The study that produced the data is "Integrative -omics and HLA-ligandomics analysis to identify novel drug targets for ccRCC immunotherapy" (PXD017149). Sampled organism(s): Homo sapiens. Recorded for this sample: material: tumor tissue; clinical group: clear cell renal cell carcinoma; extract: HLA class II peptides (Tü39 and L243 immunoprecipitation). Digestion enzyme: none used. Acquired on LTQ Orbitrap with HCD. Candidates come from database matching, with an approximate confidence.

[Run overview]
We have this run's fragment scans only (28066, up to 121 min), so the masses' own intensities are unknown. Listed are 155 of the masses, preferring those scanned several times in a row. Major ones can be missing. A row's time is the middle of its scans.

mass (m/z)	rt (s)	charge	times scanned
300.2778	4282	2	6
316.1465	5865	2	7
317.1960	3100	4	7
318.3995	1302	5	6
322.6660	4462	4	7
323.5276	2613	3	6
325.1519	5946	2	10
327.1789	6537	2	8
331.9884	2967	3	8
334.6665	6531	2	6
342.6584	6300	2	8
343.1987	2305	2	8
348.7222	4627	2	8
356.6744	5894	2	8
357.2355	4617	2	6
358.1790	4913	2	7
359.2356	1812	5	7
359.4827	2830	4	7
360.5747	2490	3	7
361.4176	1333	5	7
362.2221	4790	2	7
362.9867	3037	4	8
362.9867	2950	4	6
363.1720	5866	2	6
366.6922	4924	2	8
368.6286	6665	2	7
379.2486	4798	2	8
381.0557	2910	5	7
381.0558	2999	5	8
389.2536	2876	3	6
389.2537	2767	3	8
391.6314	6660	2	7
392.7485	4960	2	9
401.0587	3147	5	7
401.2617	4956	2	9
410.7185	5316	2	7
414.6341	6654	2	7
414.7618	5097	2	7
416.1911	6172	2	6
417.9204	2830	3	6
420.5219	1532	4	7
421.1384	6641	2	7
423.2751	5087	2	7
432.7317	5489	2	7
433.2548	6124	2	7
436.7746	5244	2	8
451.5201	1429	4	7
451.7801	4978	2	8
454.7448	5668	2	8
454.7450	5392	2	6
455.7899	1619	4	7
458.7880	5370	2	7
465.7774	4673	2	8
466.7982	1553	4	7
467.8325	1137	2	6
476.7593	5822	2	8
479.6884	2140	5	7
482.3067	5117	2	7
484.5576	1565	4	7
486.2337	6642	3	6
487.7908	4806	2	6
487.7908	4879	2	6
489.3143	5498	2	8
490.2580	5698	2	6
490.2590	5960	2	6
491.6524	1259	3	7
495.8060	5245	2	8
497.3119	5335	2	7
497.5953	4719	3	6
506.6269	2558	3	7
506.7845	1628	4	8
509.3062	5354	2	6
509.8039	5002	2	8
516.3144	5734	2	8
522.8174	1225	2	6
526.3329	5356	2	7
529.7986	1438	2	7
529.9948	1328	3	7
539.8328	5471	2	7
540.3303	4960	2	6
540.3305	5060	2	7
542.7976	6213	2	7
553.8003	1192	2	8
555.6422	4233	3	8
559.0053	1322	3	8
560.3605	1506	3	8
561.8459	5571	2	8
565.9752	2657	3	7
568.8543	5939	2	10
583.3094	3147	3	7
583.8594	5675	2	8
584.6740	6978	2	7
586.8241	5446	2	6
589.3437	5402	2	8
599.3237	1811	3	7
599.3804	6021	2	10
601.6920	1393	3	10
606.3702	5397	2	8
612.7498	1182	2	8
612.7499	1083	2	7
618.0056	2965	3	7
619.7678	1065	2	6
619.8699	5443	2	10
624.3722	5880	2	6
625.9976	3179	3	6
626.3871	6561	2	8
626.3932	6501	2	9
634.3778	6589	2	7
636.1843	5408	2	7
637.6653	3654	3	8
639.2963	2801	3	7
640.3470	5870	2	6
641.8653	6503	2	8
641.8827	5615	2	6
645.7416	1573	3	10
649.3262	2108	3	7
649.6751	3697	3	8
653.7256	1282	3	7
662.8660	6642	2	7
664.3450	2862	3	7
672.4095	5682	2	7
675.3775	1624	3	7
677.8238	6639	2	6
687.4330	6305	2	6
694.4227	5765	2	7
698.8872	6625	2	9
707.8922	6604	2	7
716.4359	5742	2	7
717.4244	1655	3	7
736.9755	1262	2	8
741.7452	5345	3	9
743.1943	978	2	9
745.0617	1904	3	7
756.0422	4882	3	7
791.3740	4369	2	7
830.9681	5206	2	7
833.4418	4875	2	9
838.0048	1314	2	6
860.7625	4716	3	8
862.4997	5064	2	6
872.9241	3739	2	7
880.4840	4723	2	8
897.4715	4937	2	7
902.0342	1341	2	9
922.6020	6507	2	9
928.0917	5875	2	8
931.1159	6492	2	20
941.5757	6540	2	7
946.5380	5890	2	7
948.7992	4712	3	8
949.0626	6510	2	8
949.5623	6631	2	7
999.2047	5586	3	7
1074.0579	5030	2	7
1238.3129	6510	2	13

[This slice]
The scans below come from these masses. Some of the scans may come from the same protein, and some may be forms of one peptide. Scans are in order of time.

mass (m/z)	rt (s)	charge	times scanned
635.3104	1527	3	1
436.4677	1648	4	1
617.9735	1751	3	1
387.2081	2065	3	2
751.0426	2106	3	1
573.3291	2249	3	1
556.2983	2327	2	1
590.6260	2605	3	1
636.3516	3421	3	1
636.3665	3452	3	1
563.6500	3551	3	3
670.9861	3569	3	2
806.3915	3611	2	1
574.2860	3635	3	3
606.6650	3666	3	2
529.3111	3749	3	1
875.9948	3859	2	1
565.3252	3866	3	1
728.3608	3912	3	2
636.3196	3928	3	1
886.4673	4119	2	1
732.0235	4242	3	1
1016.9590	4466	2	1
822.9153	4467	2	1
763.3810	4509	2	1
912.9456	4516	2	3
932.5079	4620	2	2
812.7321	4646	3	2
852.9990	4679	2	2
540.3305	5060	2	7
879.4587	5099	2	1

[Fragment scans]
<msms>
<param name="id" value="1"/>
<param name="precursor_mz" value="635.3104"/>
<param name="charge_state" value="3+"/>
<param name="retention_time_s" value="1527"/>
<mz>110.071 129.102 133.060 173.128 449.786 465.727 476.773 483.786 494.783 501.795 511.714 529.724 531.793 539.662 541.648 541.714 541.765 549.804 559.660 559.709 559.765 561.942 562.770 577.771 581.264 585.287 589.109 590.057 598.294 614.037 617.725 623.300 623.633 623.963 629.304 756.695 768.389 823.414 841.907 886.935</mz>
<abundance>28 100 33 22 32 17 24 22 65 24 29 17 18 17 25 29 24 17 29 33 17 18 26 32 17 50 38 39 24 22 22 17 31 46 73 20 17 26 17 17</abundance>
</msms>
What each peak is: imm. H = 110.071, y1 = 133.060, b9-H2O++ = 559.765, y5-NH3 = 581.264, y5 = 598.294, precursor-H2O+++ = 629.304, y7 = 768.389, y14++ = 823.414, b14-H2O++ = 841.907
Peptide call: EEAKRTYEEGLKHEAN, 90%

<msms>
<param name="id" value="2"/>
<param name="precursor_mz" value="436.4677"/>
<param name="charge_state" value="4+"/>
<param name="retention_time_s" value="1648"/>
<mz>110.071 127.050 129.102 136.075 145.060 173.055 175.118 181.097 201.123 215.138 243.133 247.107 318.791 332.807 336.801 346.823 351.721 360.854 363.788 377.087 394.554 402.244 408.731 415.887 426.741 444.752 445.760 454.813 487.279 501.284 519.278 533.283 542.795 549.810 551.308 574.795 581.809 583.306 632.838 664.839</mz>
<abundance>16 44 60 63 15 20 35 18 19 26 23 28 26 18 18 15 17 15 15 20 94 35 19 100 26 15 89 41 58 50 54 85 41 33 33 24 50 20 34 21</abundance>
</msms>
What each peak is: imm. Y = 136.075, a2 = 145.060, b2 = 173.055, y1 = 175.118, y6++ = 351.721, y7++ = 402.244, y8++ = 445.760, y9-CH4SO++ = 487.279, y9++ = 519.278, y10-CH4SO++ = 551.308, y10-NH3++ = 574.795, y10++ = 583.306, y11-CH4SO++ = 632.838, y11++ = 664.839
Peptide call: GDLEYQM[Oxidation]STTARAKR, 99%

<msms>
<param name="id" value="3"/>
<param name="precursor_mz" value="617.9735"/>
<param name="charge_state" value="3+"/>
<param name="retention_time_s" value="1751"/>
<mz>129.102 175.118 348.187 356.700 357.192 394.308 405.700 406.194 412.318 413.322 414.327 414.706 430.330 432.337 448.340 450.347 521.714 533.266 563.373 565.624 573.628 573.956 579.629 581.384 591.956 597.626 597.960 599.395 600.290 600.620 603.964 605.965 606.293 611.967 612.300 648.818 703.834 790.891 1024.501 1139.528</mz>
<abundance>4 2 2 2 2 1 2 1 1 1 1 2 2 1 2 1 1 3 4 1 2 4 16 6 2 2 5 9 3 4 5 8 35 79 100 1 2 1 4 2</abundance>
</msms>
What each peak is: y1 = 175.118, b5-H2O++ = 348.187, b5++ = 357.192, b6-H2O++ = 405.700, b6-NH3++ = 406.194, b6++ = 414.706, y5 = 533.266, y14+++ = 579.629, precursor-H2O+++ = 611.967, precursor-NH3+++ = 612.300, y12-H2O++ = 703.834, y13++ = 790.891, y9 = 1024.501, y10 = 1139.528
Peptide call: DRRERDYTNLPSSSR, 90%

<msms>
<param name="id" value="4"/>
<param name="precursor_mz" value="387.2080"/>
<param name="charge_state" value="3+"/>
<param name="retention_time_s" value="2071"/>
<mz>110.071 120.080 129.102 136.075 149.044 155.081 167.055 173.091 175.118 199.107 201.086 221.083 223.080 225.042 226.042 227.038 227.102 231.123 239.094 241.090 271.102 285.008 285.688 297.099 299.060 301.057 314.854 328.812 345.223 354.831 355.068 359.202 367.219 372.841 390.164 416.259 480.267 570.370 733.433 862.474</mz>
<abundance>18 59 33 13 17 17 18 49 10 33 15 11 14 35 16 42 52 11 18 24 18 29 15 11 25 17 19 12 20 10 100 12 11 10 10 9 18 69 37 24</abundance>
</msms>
What each peak is: imm. Y = 136.075, a2 = 173.091, y1 = 175.118, b2 = 201.086, y5++ = 285.688, y3 = 345.223, y6++ = 367.219, internal PEY = 390.164, y8++ = 480.267, y5 = 570.370, y6 = 733.433, y7 = 862.474
Peptide call: AEPEYPKGIR, 98%

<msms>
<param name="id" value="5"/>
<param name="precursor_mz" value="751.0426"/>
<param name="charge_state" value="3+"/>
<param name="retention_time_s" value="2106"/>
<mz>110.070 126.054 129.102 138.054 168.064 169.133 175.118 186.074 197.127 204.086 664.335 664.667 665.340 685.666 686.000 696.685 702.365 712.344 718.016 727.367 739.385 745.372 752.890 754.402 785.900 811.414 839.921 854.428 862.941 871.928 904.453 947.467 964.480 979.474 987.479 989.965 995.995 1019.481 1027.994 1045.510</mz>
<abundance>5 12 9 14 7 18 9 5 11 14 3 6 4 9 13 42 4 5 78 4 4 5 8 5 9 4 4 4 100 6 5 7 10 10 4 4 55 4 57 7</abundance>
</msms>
What each peak is: a2 = 169.133, y1 = 175.118, b2 = 197.127, y18+++ = 685.666, y18+++ isotope = 686.000, y19+++ = 718.016, y13++ = 785.900, y15-CH4SO++ = 839.921, y15++ = 871.928, y17-CH4SO++ = 947.467, y17++ = 979.474, y18-CH4SO++ = 995.995, y18-NH3++ = 1019.481, y18++ = 1027.994
Peptide call: VPPSQGDLEYQM[Oxidation]STTARAKR, 90%

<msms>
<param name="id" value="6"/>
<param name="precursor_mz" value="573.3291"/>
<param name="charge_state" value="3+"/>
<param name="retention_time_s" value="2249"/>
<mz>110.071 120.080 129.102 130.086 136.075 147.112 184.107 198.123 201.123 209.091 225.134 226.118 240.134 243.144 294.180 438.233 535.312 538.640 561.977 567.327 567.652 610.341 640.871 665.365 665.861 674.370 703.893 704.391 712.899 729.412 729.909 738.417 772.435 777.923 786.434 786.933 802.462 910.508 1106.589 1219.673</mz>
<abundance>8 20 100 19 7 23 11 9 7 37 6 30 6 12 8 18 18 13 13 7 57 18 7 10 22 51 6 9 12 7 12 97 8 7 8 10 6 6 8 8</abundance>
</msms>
What each peak is: imm. F = 120.080, y1-H2O = 129.102, y1-NH3 = 130.086, y1 = 147.112, b2-H2O = 225.134, b2-NH3 = 226.118, b2 = 243.144, y2 = 294.180, y4 = 438.233, y14+++ = 535.312, precursor-H2O+++ = 567.327, precursor-NH3+++ = 567.652, y11++ = 610.341, b11++ = 640.871, y12-H2O++ = 665.365, y12-NH3++ = 665.861, y12++ = 674.370, b13-H2O++ = 703.893, b13-NH3++ = 704.391, b13++ = 712.899, y13-H2O++ = 729.412, y13-NH3++ = 729.909, y13++ = 738.417, b14-NH3++ = 777.923, b14++ = 786.434, b14++ isotope = 786.933, y14++ = 802.462, y10 = 1106.589, y11 = 1219.673
Peptide call: NKKQINVARLDGSFK, 99%

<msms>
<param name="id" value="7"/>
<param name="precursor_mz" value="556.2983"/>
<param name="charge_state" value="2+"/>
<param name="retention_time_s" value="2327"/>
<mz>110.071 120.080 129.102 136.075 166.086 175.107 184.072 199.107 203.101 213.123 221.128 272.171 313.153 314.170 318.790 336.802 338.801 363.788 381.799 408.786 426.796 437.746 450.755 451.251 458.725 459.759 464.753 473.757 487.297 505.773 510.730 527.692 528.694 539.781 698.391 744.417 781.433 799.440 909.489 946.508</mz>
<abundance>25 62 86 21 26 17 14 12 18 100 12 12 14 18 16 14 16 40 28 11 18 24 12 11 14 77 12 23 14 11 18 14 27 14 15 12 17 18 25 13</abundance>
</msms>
What each peak is: imm. F = 120.080, y1 = 166.086, a2 = 175.107, b2 = 203.101, y2 = 313.153, b3-NH3 = 314.170, b8-H2O++ = 464.753, b8++ = 473.757, b4 = 487.297, y8++ = 505.773, b6 = 698.391, b7-H2O = 781.433, b7 = 799.440, y7 = 909.489, b8 = 946.508
Peptide call: TTKRPNTFF, 95%

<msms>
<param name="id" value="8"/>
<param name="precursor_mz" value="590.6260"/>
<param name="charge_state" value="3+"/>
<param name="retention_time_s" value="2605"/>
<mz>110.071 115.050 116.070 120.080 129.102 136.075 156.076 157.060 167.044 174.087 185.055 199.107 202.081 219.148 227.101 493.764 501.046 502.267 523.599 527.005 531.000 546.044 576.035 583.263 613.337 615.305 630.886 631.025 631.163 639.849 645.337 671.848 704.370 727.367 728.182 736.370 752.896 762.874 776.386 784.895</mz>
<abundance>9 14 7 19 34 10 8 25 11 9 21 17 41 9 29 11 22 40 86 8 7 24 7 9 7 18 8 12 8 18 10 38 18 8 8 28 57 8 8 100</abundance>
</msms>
What each peak is: imm. F = 120.080, a2 = 174.087, b2-NH3 = 185.055, b2 = 202.081, y8++ = 493.764, y13+++ = 523.599, y10++ = 615.305, y11-CH4SO++ = 639.849, y11++ = 671.848, y12-CH4SO++ = 704.370, y12-H2O++ = 727.367, y12++ = 736.370, y13-CH4SO++ = 752.896, y13-NH3++ = 776.386, y13++ = 784.895
Peptide call: SNPEIQDFM[Oxidation]RKKGFG, 90%

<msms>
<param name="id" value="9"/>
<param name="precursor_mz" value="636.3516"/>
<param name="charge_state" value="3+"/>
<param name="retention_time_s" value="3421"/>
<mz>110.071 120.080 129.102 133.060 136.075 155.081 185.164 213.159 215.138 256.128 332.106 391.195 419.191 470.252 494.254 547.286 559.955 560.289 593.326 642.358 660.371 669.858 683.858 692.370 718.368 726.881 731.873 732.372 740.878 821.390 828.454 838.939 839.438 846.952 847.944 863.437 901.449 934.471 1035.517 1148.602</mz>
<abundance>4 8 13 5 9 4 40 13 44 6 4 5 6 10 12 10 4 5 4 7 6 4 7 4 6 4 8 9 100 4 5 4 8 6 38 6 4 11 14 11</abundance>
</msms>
What each peak is: imm. Y = 136.075, internal PG = 155.081, a2 = 185.164, b2 = 213.159, y2 = 215.138, internal PGT = 256.128, internal PGTY = 419.191, internal PGTYK = 547.286, b12-NH3++ = 593.326, internal PGTYKI = 660.371, y16-H2O++ = 838.939, y16-NH3++ = 839.438, b16++ = 846.952, y16++ = 847.944, y8 = 863.437, y9 = 934.471, y10 = 1035.517, y11 = 1148.602
Peptide call: LVPGTYKITASARGYNPV, 90%

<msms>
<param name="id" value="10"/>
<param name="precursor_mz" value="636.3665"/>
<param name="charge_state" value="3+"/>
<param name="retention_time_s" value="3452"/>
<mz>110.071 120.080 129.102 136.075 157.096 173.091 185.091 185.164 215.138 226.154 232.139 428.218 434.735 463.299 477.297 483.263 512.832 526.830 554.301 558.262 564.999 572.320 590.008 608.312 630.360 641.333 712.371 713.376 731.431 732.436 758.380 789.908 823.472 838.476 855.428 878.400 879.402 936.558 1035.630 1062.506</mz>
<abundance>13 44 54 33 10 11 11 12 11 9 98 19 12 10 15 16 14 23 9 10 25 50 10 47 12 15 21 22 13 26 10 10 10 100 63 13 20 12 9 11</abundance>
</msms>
What each peak is: internal PS-CO = 157.096, internal PS = 185.091, y2 = 232.139, y8++ = 428.218, b8++ = 477.297, b9++ = 526.830, y5 = 558.262, y15+++ = 564.999, precursor-H2O+++ = 630.360, b13++ = 732.436, y7 = 758.380, b7-NH3 = 823.472, b15++ = 838.476, y8 = 855.428, b8-NH3 = 936.558, b9-NH3 = 1035.630
Peptide call: VDRTRIVIVPSLNPDGR, 90%
Likely co-fragmented peptide: RSAGYLDDVTLASARPGPG [z=3] - y2 = 173.091, y5 = 483.263, y6 = 554.301, y7 = 641.333, y8 = 712.371, b8 = 878.400

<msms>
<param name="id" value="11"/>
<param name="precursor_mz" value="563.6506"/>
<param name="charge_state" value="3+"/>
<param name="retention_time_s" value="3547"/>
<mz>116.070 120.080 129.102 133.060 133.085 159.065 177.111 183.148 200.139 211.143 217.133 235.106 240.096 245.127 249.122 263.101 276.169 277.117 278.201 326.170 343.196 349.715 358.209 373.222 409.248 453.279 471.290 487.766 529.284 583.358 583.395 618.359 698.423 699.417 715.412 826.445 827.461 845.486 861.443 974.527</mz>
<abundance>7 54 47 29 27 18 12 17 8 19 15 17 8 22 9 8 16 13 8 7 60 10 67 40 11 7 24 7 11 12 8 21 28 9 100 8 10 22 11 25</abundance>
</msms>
What each peak is: imm. F = 120.080, b2++ = 129.102, y1 = 133.060, internal PI-CO = 183.148, internal PI = 211.143, internal PF-CO = 217.133, internal DF-CO = 235.106, internal PF = 245.127, internal FE-CO = 249.122, internal DF = 263.101, internal FK = 276.169, internal FE = 277.117, y3-NH3 = 326.170, y3 = 343.196, b6++ = 349.715, y6++ = 358.209, internal PFK = 373.222, b4-NH3 = 453.279, y4 = 471.290, b8++ = 487.766, internal PFKPI = 583.358, b5 = 583.395, y5 = 618.359, b6 = 698.423, y6 = 715.412, y7-H2O = 826.445, b7 = 845.486, b8 = 974.527
Peptide call: KKVNIDFEPFKPIN, 99%

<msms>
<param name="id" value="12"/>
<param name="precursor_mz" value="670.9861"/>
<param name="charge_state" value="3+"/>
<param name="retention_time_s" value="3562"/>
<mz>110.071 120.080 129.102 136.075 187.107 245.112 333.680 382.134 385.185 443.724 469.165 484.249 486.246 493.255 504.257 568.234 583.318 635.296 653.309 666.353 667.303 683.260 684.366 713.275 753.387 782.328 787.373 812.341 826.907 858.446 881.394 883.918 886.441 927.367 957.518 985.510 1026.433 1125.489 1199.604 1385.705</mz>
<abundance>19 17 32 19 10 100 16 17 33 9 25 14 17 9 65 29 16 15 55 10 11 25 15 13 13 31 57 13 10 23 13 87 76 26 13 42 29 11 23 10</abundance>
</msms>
What each peak is: imm. H = 110.071, internal VS = 187.107, y2 = 245.112, b6-H2O++ = 333.680, internal HED = 382.134, b7-H2O++ = 385.185, b8++ = 443.724, internal SHED = 469.165, b4 = 484.249, b9++ = 493.255, b5 = 583.318, b6-H2O = 666.353, b6 = 684.366, y6 = 713.275, b7 = 787.373, y7 = 812.341, a8 = 858.446, b16++ = 883.918, b8 = 886.441, y8 = 927.367, a9 = 957.518, b9 = 985.510, y9 = 1026.433, b11 = 1199.604, b13 = 1385.705
Peptide call: RTPEVTCVVVDVSHEDPE, 99%

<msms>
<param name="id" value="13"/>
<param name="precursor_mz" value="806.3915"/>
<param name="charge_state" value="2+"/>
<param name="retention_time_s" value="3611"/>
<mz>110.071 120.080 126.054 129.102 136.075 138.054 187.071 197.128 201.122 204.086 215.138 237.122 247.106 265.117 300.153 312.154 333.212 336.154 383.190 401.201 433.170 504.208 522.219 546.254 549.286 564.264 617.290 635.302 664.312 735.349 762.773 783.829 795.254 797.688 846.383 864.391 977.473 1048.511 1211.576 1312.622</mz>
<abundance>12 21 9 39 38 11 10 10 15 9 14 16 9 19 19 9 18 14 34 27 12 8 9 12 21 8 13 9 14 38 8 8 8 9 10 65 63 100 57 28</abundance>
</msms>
What each peak is: y1-H2O = 129.102, imm. Y = 136.075, b2 = 187.071, internal IT-H2O = 197.128, internal IT = 215.138, internal TY-CO = 237.122, internal TY-H2O = 247.106, internal TY = 265.117, b3 = 300.153, y3 = 333.212, internal TYA = 336.154, b4-H2O = 383.190, b4 = 401.201, b5-H2O = 546.254, y5 = 549.286, b5 = 564.264, b6-H2O = 617.290, b6 = 635.302, y6 = 664.312, y7 = 735.349, y8-H2O = 846.383, y8 = 864.391, y9 = 977.473, y10 = 1048.511, y11 = 1211.576, y12 = 1312.622
Peptide call: ADITYAIEADSESVK, 99%

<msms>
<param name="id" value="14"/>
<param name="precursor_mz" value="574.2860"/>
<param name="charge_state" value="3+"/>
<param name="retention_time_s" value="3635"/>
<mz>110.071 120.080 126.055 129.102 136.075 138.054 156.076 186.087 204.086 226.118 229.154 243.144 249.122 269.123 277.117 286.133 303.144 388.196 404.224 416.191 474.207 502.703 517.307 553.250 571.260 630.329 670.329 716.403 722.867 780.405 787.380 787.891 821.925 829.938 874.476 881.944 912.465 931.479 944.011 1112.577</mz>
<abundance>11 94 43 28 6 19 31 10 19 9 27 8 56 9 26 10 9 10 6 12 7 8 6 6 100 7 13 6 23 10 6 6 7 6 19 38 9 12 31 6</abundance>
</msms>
What each peak is: imm. H = 110.071, imm. F = 120.080, y1 = 156.076, internal GQ = 186.087, internal NK = 243.144, a2 = 249.122, internal PGN = 269.123, b2 = 277.117, y5++ = 286.133, y2 = 303.144, internal PGNF = 416.191, y4 = 474.207, y5 = 571.260, y11++ = 630.329, y6 = 670.329, y13++ = 722.867, y8 = 912.465, y10 = 1112.577
Peptide call: FEGQFSINKVPGNFH, 99%

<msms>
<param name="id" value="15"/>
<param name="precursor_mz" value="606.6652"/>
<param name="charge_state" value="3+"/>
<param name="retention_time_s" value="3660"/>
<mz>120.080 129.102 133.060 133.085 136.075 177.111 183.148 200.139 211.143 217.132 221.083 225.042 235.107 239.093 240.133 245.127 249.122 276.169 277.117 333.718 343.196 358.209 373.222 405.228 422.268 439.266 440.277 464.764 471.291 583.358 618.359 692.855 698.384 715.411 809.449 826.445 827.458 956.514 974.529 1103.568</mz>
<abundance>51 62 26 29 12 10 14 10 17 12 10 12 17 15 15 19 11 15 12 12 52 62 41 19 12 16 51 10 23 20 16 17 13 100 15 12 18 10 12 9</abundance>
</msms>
Relative to scan 11, the neutral mass is about 129.04 Da heavier. Recurring here: scan 11's y1, y3, y4, y5, y6 and y6++. Moved by the same mass: that scan's b6 to 827.458 (b7 here), b7 to 974.529 (b8 here), b8 to 1103.568 (b9 here).
What each peak is: imm. F = 120.080, y1 = 133.060, internal PI-CO = 183.148, internal PI = 211.143, internal PF-CO = 217.132, b2-H2O = 240.133, internal PF = 245.127, internal FE-CO = 249.122, internal FK = 276.169, internal FE = 277.117, y3 = 343.196, y6++ = 358.209, internal PFK = 373.222, b7-H2O++ = 405.228, y4 = 471.291, internal PFKPI = 583.358, y5 = 618.359, y6-NH3 = 698.384, y6 = 715.411, b7-H2O = 809.449, y7-H2O = 826.445, b7 = 827.458, b8-H2O = 956.514, b8 = 974.529, b9 = 1103.568
Peptide call: EKKVNIDFEPFKPIN, 99%

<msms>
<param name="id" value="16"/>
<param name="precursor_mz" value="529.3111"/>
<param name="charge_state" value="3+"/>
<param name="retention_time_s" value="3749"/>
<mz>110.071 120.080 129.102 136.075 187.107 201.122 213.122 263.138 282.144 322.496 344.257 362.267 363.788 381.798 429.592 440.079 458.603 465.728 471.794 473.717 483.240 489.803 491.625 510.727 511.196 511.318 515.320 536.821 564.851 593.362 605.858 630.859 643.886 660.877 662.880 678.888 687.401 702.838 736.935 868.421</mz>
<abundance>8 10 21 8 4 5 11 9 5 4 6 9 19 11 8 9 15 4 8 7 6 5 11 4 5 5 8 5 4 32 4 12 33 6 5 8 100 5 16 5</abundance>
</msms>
What each peak is: imm. F = 120.080, internal VS = 187.107, b2 = 213.122, b3-H2O = 282.144, y11+++ = 429.592, y12+++ = 458.603, y13+++ = 491.625, y8++ = 515.320, y9++ = 564.851, y10++ = 593.362, y11++ = 643.886, y12-NH3++ = 678.888, y12++ = 687.401, y13++ = 736.935
Peptide call: [Acetyl]-AVSTGVKVPRNFRL, 90%

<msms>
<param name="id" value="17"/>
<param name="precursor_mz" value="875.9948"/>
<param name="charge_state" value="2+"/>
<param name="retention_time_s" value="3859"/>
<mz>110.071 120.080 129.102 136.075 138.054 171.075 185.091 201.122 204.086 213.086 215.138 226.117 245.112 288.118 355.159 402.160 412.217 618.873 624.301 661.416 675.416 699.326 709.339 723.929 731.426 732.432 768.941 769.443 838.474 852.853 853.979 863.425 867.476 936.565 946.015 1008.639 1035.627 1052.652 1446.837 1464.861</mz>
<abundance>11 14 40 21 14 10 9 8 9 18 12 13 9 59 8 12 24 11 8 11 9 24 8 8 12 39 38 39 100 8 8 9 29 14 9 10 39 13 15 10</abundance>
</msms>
Relative to scan 10, the neutral mass is about 156.10 Da lighter. The peaks in common include scan 10's b13++ and b15++. Shifted by that mass: that scan's y5 to 402.160 (y4 here), y8 to 699.326 (y7 here).
What each peak is: internal PS = 185.091, internal SL = 201.122, internal PD = 213.086, y3 = 288.118, y4 = 402.160, internal PSLN = 412.217, b11++ = 618.873, b12++ = 675.416, y7 = 699.326, b13-NH3++ = 723.929, b13++ = 732.432, y14++ = 768.941, y14++ isotope = 769.443, b15++ = 838.474, precursor-NH3++ = 867.476, b8-NH3 = 936.565, b9-NH3 = 1035.627, b9 = 1052.652, b13-NH3 = 1446.837
Peptide call: VDRTRIVIVPSLNPDG, 90%

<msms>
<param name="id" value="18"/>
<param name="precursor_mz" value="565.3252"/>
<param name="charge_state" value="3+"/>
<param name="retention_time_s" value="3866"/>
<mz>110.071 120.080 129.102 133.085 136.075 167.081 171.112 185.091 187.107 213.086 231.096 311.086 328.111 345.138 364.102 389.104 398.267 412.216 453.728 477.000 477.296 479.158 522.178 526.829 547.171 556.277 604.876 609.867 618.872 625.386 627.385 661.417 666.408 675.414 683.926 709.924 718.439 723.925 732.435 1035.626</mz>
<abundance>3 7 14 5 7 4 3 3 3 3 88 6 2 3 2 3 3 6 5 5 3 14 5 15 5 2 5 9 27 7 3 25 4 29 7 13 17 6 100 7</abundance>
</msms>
Against scan 17, the neutral mass is about 57.02 Da lighter. Shared peaks include scan 17's b11++, b12++ and b13++. Shifted by that mass: scan 17's y3 to 231.096 (y2 here), y4 to 345.138 (y3 here).
What each peak is: internal PS-H2O = 167.081, internal PS = 185.091, a2 = 187.107, y2-H2O = 213.086, y2 = 231.096, y3-NH3 = 328.111, y3 = 345.138, internal PSLN = 412.216, b8++ = 477.296, b9++ = 526.829, b11-H2O++ = 609.867, b11++ = 618.872, b12-H2O++ = 666.408, b12++ = 675.414, b13-NH3++ = 723.925, b13++ = 732.435, b9-NH3 = 1035.626
Peptide call: VDRTRIVIVPSLNPD, 90%

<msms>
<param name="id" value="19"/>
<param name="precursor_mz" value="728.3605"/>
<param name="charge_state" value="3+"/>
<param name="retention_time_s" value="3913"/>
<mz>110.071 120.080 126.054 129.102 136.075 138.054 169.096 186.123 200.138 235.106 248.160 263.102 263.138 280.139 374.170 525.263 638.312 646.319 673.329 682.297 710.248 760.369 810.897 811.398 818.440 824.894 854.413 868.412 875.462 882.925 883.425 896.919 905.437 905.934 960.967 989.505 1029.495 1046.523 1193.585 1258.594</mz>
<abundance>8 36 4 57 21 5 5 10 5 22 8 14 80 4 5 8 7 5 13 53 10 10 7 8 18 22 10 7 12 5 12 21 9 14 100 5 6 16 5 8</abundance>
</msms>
What each peak is: imm. F = 120.080, internal GK = 186.123, y2 = 263.138, internal PFE = 374.170, b10++ = 638.312, y6-H2O = 646.319, b12++ = 760.369, y7 = 811.398, b13++ = 824.894, b14++ = 868.412, y15-H2O++ = 883.425, b15++ = 896.919, b16++ = 960.967, b10-NH3 = 1258.594
Peptide call: WGREERQSVFPFESGKPF, 90%

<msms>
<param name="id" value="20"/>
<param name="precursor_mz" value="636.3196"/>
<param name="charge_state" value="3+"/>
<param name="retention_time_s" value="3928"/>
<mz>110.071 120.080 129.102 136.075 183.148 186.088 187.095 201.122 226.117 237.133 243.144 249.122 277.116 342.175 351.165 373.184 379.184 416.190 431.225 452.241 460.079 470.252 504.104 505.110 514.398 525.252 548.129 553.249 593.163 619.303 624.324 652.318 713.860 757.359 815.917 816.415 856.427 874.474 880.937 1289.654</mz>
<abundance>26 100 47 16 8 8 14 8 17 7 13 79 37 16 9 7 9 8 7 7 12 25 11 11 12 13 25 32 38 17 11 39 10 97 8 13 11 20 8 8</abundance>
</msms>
Compared with scan 14, the neutral mass is about 186.10 Da heavier. Recurring here: that scan's b2. Shifted by that mass, divided by the ion's charge: scan 14's y1 to 342.175 (y3 here), y5 to 757.359 (y7 here), y5++ to 379.184 (y7++ here), y6 to 856.427 (y8 here), y13++ to 815.917 (y15++ here).
What each peak is: imm. H = 110.071, imm. F = 120.080, internal GQ = 186.088, internal SI = 201.122, internal HV = 237.133, internal NK = 243.144, a2 = 249.122, b2 = 277.116, y3 = 342.175, y7++ = 379.184, internal PGNF = 416.190, internal PGNFH = 553.249, b11++ = 624.324, internal PGNFHV = 652.318, y7 = 757.359, y15++ = 815.917, y15++ isotope = 816.415, y8 = 856.427
Peptide call: FEGQFSINKVPGNFHVS, 90%

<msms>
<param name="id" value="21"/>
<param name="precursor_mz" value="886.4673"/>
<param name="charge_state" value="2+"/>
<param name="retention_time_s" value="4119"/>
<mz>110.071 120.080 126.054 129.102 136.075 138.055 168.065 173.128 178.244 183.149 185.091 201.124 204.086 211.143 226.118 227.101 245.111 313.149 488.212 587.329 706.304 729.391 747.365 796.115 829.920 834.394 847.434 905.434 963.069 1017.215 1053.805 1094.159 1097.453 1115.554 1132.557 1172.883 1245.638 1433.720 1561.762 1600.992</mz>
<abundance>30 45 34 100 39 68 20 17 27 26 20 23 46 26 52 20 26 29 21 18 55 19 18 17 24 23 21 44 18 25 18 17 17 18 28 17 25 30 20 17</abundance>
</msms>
What each peak is: imm. F = 120.080, a2 = 183.149, b2 = 211.143, internal PQS = 313.149, internal PDFGA = 488.212, y7 = 706.304, y16++ = 829.920, y8 = 834.394, y9 = 905.434, y11 = 1132.557, y12 = 1245.638, y14 = 1433.720
Peptide call: LPQSTLNLAKPDFGAEA, 99%

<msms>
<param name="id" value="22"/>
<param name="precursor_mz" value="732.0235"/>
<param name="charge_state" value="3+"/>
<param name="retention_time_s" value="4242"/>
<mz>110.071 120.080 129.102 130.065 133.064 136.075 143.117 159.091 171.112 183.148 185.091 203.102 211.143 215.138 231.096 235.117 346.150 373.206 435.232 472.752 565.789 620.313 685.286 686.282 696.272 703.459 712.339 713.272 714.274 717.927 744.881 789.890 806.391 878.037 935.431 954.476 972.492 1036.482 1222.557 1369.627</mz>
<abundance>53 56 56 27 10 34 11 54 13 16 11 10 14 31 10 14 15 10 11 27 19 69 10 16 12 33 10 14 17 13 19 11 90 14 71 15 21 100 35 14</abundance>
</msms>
What each peak is: imm. H = 110.071, imm. F = 120.080, imm. Y = 136.075, imm. W = 159.091, internal TE-CO = 203.102, internal TE = 231.096, b2 = 235.117, b3-H2O = 346.150, y3 = 435.232, y5 = 620.313, b6 = 712.339, y6 = 806.391, y7 = 935.431, b8-H2O = 954.476, b8 = 972.492, y8 = 1036.482, y9 = 1222.557, y10 = 1369.627
Peptide call: HPEKGYLFWTEWGQYPR, 99%

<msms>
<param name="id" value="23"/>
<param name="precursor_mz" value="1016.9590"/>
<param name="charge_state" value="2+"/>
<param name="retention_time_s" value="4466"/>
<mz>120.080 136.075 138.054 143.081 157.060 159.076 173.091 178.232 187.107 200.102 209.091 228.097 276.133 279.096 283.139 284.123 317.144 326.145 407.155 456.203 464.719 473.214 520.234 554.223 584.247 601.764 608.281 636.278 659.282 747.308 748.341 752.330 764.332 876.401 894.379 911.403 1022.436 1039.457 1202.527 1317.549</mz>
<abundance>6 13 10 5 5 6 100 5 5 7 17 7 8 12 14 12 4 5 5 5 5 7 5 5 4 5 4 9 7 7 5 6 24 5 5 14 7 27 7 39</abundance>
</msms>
What each peak is: imm. F = 120.080, imm. Y = 136.075, internal AA = 143.081, internal SA = 159.076, y2 = 173.091, internal VS = 187.107, internal AQ = 200.102, internal FQ = 276.133, internal YD = 279.096, y3-H2O = 283.139, y3-NH3 = 284.123, internal SSAA = 317.144, internal PNN = 326.145, internal QYD = 407.155, internal PNNF = 473.214, internal FQYD = 554.223, a5 = 608.281, b5 = 636.278, b6-NH3 = 747.308, internal PNNFQF = 748.341, b6 = 764.332, b7-NH3 = 894.379, b7 = 911.403, b8-NH3 = 1022.436, b8 = 1039.457, b9 = 1202.527, b10 = 1317.549
Peptide call: YPNNFQFQYDVSSAAQPG, 90%

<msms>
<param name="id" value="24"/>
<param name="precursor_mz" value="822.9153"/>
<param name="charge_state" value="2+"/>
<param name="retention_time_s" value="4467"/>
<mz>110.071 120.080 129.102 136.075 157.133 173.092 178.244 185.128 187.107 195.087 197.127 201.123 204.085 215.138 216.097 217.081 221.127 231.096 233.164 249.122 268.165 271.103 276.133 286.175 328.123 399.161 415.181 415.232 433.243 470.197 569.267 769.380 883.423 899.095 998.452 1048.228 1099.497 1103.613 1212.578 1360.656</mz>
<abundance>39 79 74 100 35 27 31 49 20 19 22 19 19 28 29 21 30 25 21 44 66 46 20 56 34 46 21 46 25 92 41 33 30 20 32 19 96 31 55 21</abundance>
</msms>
What each peak is: imm. H = 110.071, imm. F = 120.080, a2 = 157.133, b2 = 185.128, internal GH = 195.087, internal LT-H2O = 197.127, internal SL = 201.123, internal LT = 215.138, internal TD = 217.081, internal TF-CO = 221.127, internal TF = 249.122, b3-H2O = 268.165, y2 = 271.103, b3 = 286.175, y3 = 328.123, y4 = 399.161, b4-H2O = 415.232, b4 = 433.243, y5 = 470.197, y6 = 569.267, y8 = 769.380, y9 = 883.423, y10 = 998.452, y11 = 1099.497, y12 = 1212.578
Peptide call: ALTFITDNSLVAAGHD, 99%

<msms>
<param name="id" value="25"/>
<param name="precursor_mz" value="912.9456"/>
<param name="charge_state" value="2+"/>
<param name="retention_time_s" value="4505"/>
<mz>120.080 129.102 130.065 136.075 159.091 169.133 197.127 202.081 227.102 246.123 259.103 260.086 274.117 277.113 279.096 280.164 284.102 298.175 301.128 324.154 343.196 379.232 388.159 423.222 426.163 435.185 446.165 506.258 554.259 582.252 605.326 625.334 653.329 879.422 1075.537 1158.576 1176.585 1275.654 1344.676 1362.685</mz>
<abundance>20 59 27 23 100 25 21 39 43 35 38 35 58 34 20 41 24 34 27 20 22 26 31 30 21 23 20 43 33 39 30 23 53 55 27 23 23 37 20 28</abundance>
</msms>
What each peak is: imm. F = 120.080, imm. Y = 136.075, imm. W = 159.091, internal PV-CO = 169.133, internal PV = 197.127, internal NS = 202.081, internal PE = 227.102, internal SW-CO = 246.123, y3-H2O = 259.103, y3-NH3 = 260.086, internal SW = 274.117, y3 = 277.113, internal DY = 279.096, internal PVT-H2O = 280.164, internal PVT = 298.175, internal WN = 301.128, internal PEP = 324.154, b3 = 343.196, internal SWN = 388.159, internal PEPV = 423.222, internal DYF = 426.163, y4-NH3 = 446.165, b4 = 506.258, internal KDYF = 554.259, a5 = 625.334, b5 = 653.329, b7 = 879.422, b9 = 1075.537, b10-H2O = 1158.576, b10 = 1176.585, b11 = 1275.654, b12-H2O = 1344.676, b12 = 1362.685
Peptide call: VKDYFPEPVTVSWNSG, 99%

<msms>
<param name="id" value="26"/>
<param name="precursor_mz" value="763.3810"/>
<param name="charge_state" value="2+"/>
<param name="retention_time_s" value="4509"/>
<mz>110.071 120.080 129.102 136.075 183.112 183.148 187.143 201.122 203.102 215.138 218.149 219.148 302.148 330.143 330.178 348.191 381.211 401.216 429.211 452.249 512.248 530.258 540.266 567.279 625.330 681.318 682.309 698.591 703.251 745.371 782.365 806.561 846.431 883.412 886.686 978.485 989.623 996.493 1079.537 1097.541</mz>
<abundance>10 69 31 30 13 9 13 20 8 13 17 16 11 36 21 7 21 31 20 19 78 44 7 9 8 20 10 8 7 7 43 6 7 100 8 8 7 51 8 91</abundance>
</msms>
What each peak is: imm. F = 120.080, y1-H2O = 129.102, imm. Y = 136.075, internal TL-CO = 187.143, y2-NH3 = 201.122, internal TT = 203.102, internal TL = 215.138, y2 = 218.149, a3 = 302.148, b3 = 330.143, internal FVT-H2O = 330.178, internal FVT = 348.191, y3 = 381.211, a4 = 401.216, b4 = 429.211, y4 = 452.249, b5-H2O = 512.248, b5 = 530.258, y10-H2O++ = 540.266, y5 = 567.279, b6-H2O = 625.330, y6 = 681.318, y7 = 782.365, y8 = 883.412, y9-H2O = 978.485, y9 = 996.493, y10-H2O = 1079.537, y10 = 1097.541
Peptide call: [Gln->pyro-Glu]-QAFVTLTTNDAYAK, 99%

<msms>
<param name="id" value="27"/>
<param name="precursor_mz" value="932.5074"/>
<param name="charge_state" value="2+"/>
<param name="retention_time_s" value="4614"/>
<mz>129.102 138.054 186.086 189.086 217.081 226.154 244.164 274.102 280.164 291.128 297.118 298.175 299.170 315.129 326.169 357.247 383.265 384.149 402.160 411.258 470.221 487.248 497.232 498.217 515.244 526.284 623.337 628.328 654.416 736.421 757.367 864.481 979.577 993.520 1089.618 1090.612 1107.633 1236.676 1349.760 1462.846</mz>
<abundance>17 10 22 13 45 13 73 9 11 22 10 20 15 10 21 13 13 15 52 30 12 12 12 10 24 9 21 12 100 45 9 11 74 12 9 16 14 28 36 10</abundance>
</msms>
What each peak is: y1-H2O = 129.102, internal GQ = 186.086, a2 = 189.086, b2 = 217.081, y2-H2O = 226.154, y2 = 244.164, b3 = 274.102, internal PSL-H2O = 280.164, internal EGQ-H2O = 297.118, internal PSL = 298.175, internal GQI = 299.170, internal EGQ = 315.129, internal PLD = 326.169, y3 = 357.247, b4-H2O = 384.149, b4 = 402.160, internal PSLI = 411.258, a5 = 487.248, b5-H2O = 497.232, b5-NH3 = 498.217, b5 = 515.244, internal PLDPSL = 623.337, b6 = 628.328, y6 = 654.416, b7 = 757.367, y9 = 979.577, y10-H2O = 1089.618, y10-NH3 = 1090.612, y10 = 1107.633, y11 = 1236.676, y12 = 1349.760, y13 = 1462.846
Peptide call: SEGQILEQPLDPSLIPK, 99%

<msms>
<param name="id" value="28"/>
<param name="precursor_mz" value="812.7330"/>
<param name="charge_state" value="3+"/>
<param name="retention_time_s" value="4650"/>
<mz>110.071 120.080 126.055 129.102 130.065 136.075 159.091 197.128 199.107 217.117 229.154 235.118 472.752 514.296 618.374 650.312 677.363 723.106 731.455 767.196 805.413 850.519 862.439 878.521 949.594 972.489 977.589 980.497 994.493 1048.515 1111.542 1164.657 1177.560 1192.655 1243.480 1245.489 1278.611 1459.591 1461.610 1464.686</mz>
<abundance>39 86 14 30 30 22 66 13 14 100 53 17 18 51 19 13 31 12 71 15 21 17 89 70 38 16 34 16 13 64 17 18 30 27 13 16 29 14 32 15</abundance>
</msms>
Relative to scan 22, the neutral mass is about 242.13 Da heavier. The peaks in common include scan 22's b2 and b8. Shifted by that mass: that scan's y3 to 677.363 (y5 here), y5 to 862.439 (y7 here), y6 to 1048.515 (y8 here), y7 to 1177.560 (y9 here), y8 to 1278.611 (y10 here).
What each peak is: imm. H = 110.071, imm. F = 120.080, imm. Y = 136.075, imm. W = 159.091, b2 = 235.118, y4 = 514.296, y5 = 677.363, y6 = 805.413, y7 = 862.439, b8 = 972.489, y8 = 1048.515, y9 = 1177.560, y10 = 1278.611, y11 = 1464.686
Peptide call: HPEKGYLFWTEWGQYPRIE, 99%

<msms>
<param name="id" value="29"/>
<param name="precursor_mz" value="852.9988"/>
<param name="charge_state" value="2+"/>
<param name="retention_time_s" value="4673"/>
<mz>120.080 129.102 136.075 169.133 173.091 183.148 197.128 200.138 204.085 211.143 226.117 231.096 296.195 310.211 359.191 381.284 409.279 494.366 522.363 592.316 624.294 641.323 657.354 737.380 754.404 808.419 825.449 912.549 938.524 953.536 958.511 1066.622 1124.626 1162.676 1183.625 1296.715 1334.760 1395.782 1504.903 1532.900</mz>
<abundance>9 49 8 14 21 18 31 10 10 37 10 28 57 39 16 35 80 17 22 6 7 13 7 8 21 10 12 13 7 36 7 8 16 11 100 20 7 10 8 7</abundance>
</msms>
What each peak is: internal PV-CO = 169.133, a2 = 183.148, internal PV = 197.128, internal AK = 200.138, b2 = 211.143, internal PQ = 226.117, y2 = 231.096, internal PVV = 296.195, b3 = 310.211, y3 = 359.191, a4 = 381.284, b4 = 409.279, a5 = 494.366, b5 = 522.363, y11++ = 592.316, internal PQSTLN = 641.323, y6 = 657.354, y9 = 958.511, b11 = 1162.676, y11 = 1183.625, y12 = 1296.715, y13 = 1395.782
Peptide call: LPVVLPQSTLNLAKPD, 99%

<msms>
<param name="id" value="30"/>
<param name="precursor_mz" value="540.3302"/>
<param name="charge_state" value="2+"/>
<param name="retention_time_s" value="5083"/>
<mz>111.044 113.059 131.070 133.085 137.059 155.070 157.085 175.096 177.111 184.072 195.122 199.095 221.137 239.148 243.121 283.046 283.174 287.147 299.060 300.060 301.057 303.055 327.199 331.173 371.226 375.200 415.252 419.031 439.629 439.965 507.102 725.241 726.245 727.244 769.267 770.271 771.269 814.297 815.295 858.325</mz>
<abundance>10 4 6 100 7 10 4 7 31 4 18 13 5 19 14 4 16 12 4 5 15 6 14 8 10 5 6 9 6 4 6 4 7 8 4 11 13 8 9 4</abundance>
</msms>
What each peak is: -
Peptide call: unidentified

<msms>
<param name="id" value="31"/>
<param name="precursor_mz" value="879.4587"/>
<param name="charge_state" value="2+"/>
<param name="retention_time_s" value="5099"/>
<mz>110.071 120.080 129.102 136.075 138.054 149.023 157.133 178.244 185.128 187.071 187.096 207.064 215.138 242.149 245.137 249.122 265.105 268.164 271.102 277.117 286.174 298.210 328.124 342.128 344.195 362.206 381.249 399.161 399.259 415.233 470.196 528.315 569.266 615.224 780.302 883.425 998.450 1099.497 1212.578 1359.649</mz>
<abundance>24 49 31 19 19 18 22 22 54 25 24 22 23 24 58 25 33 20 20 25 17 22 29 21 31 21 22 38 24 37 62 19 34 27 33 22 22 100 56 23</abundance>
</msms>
Relative to scan 24, the neutral mass is about 113.09 Da heavier. Recurring here: scan 24's y3, y4, y5, y6, y9, y10, y11 and y12. Shifted by that mass: that scan's b2 to 298.210 (b3 here), b3 to 399.259 (b4 here).
What each peak is: imm. H = 110.071, imm. F = 120.080, a2 = 157.133, b2 = 185.128, internal LT = 215.138, internal VAA = 242.149, internal TF = 249.122, internal ALT-H2O = 268.164, y2 = 271.102, internal ALT = 286.174, b3 = 298.210, y3 = 328.124, internal LTF-H2O = 344.195, internal LTF = 362.206, b4-H2O = 381.249, y4 = 399.161, b4 = 399.259, y5 = 470.196, b5-H2O = 528.315, y6 = 569.266, y9 = 883.425, y10 = 998.450, y11 = 1099.497, y12 = 1212.578, y13 = 1359.649
Peptide call: LALTFITDNSLVAAGHD, 99%

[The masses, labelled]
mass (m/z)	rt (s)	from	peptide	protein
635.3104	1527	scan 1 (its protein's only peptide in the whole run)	EEAKRTYEEGLKHEAN	STIP1 (rests on one peptide)
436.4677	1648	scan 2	GDLEYQM[Oxidation]STTARAKR	JUP
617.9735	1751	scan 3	DRRERDYTNLPSSSR	CSF1R
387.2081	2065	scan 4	AEPEYPKGIR	AK2
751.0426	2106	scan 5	VPPSQGDLEYQM[Oxidation]STTARAKR	JUP
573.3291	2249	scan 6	NKKQINVARLDGSFK	LRP1
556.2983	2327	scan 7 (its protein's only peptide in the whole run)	TTKRPNTFF	RPL18A (rests on one peptide)
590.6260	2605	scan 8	SNPEIQDFM[Oxidation]RKKGFG	HEXA
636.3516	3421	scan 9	LVPGTYKITASARGYNPV	CPD
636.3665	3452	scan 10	VDRTRIVIVPSLNPDGR	CPD
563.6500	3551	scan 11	KKVNIDFEPFKPIN	ETF1
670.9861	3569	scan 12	RTPEVTCVVVDVSHEDPE	Immunoglobulin gamma-1 heavy chain (P0DOX5) (or a close relative)
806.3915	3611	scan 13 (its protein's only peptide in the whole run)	ADITYAIEADSESVK	FAT1 (rests on one peptide)
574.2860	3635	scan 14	FEGQFSINKVPGNFH	ERGIC1
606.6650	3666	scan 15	EKKVNIDFEPFKPIN	ETF1
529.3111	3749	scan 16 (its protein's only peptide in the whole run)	[Acetyl]-AVSTGVKVPRNFRL	UBE2V2 (rests on one peptide)
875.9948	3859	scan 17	VDRTRIVIVPSLNPDG	CPD
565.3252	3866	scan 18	VDRTRIVIVPSLNPD	CPD
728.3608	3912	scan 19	WGREERQSVFPFESGKPF	LGALS3
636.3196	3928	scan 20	FEGQFSINKVPGNFHVS	ERGIC1
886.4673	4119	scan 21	LPQSTLNLAKPDFGAEA	PRSS23
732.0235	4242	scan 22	HPEKGYLFWTEWGQYPR	LRP1
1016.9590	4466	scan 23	YPNNFQFQYDVSSAAQPG	HEXA
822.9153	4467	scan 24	ALTFITDNSLVAAGHD	ARPC1B
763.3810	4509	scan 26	[Gln->pyro-Glu]-QAFVTLTTNDAYAK	GYG1
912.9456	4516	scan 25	VKDYFPEPVTVSWNSG	Immunoglobulin gamma-1 heavy chain (P0DOX5) (or a close relative)
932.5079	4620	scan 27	SEGQILEQPLDPSLIPK	CCDC80
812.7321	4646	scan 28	HPEKGYLFWTEWGQYPRIE	LRP1
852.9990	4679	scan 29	LPVVLPQSTLNLAKPD	PRSS23
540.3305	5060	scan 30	unknown	-
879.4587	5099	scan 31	LALTFITDNSLVAAGHD	ARPC1B

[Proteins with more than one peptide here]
- Scans 2 and 5: 2 peptides of Junction plakoglobin (JUP, P14923). These scans cover residues 65-84 of its 745 residues.
- Scans 6, 22 and 28: 3 peptides of Prolow-density lipoprotein receptor-related protein 1 (LRP1, Q07954). These scans cover residues 1680-1694 and 2016-2034 of its 4544 residues.
- Scans 8 and 23: 2 peptides of Beta-hexosaminidase subunit alpha (HEXA, P06865). These scans cover residues 40-57 and 331-345 of its 529 residues.
- Scans 9, 10, 17 and 18: 4 peptides of Carboxypeptidase D (CPD, O75976). These scans cover residues 835-852 and 1025-1041 of its 1380 residues.
- Scans 11 and 15: 2 peptides of Eukaryotic peptide chain release factor subunit 1 (ETF1, P62495). These scans cover residues 107-121 of its 437 residues.
- Scans 12 and 25: 2 peptides of Immunoglobulin gamma-1 heavy chain (P0DOX5). These scans cover residues 148-163 and 257-274 of its 449 residues. Each could also come from a close relative.
- Scans 14 and 20: 2 peptides of Endoplasmic reticulum-Golgi intermediate compartment protein 1 (ERGIC1, Q969X5). These scans cover residues 117-133 of its 290 residues.
- Scans 21 and 29: 2 peptides of Serine protease 23 (PRSS23, O95084). These scans cover residues 37-57 of its 383 residues.
- Scans 24 and 31: 2 peptides of Actin-related protein 2/3 complex subunit 1B (ARPC1B, O15143). These scans cover residues 248-264 of its 372 residues.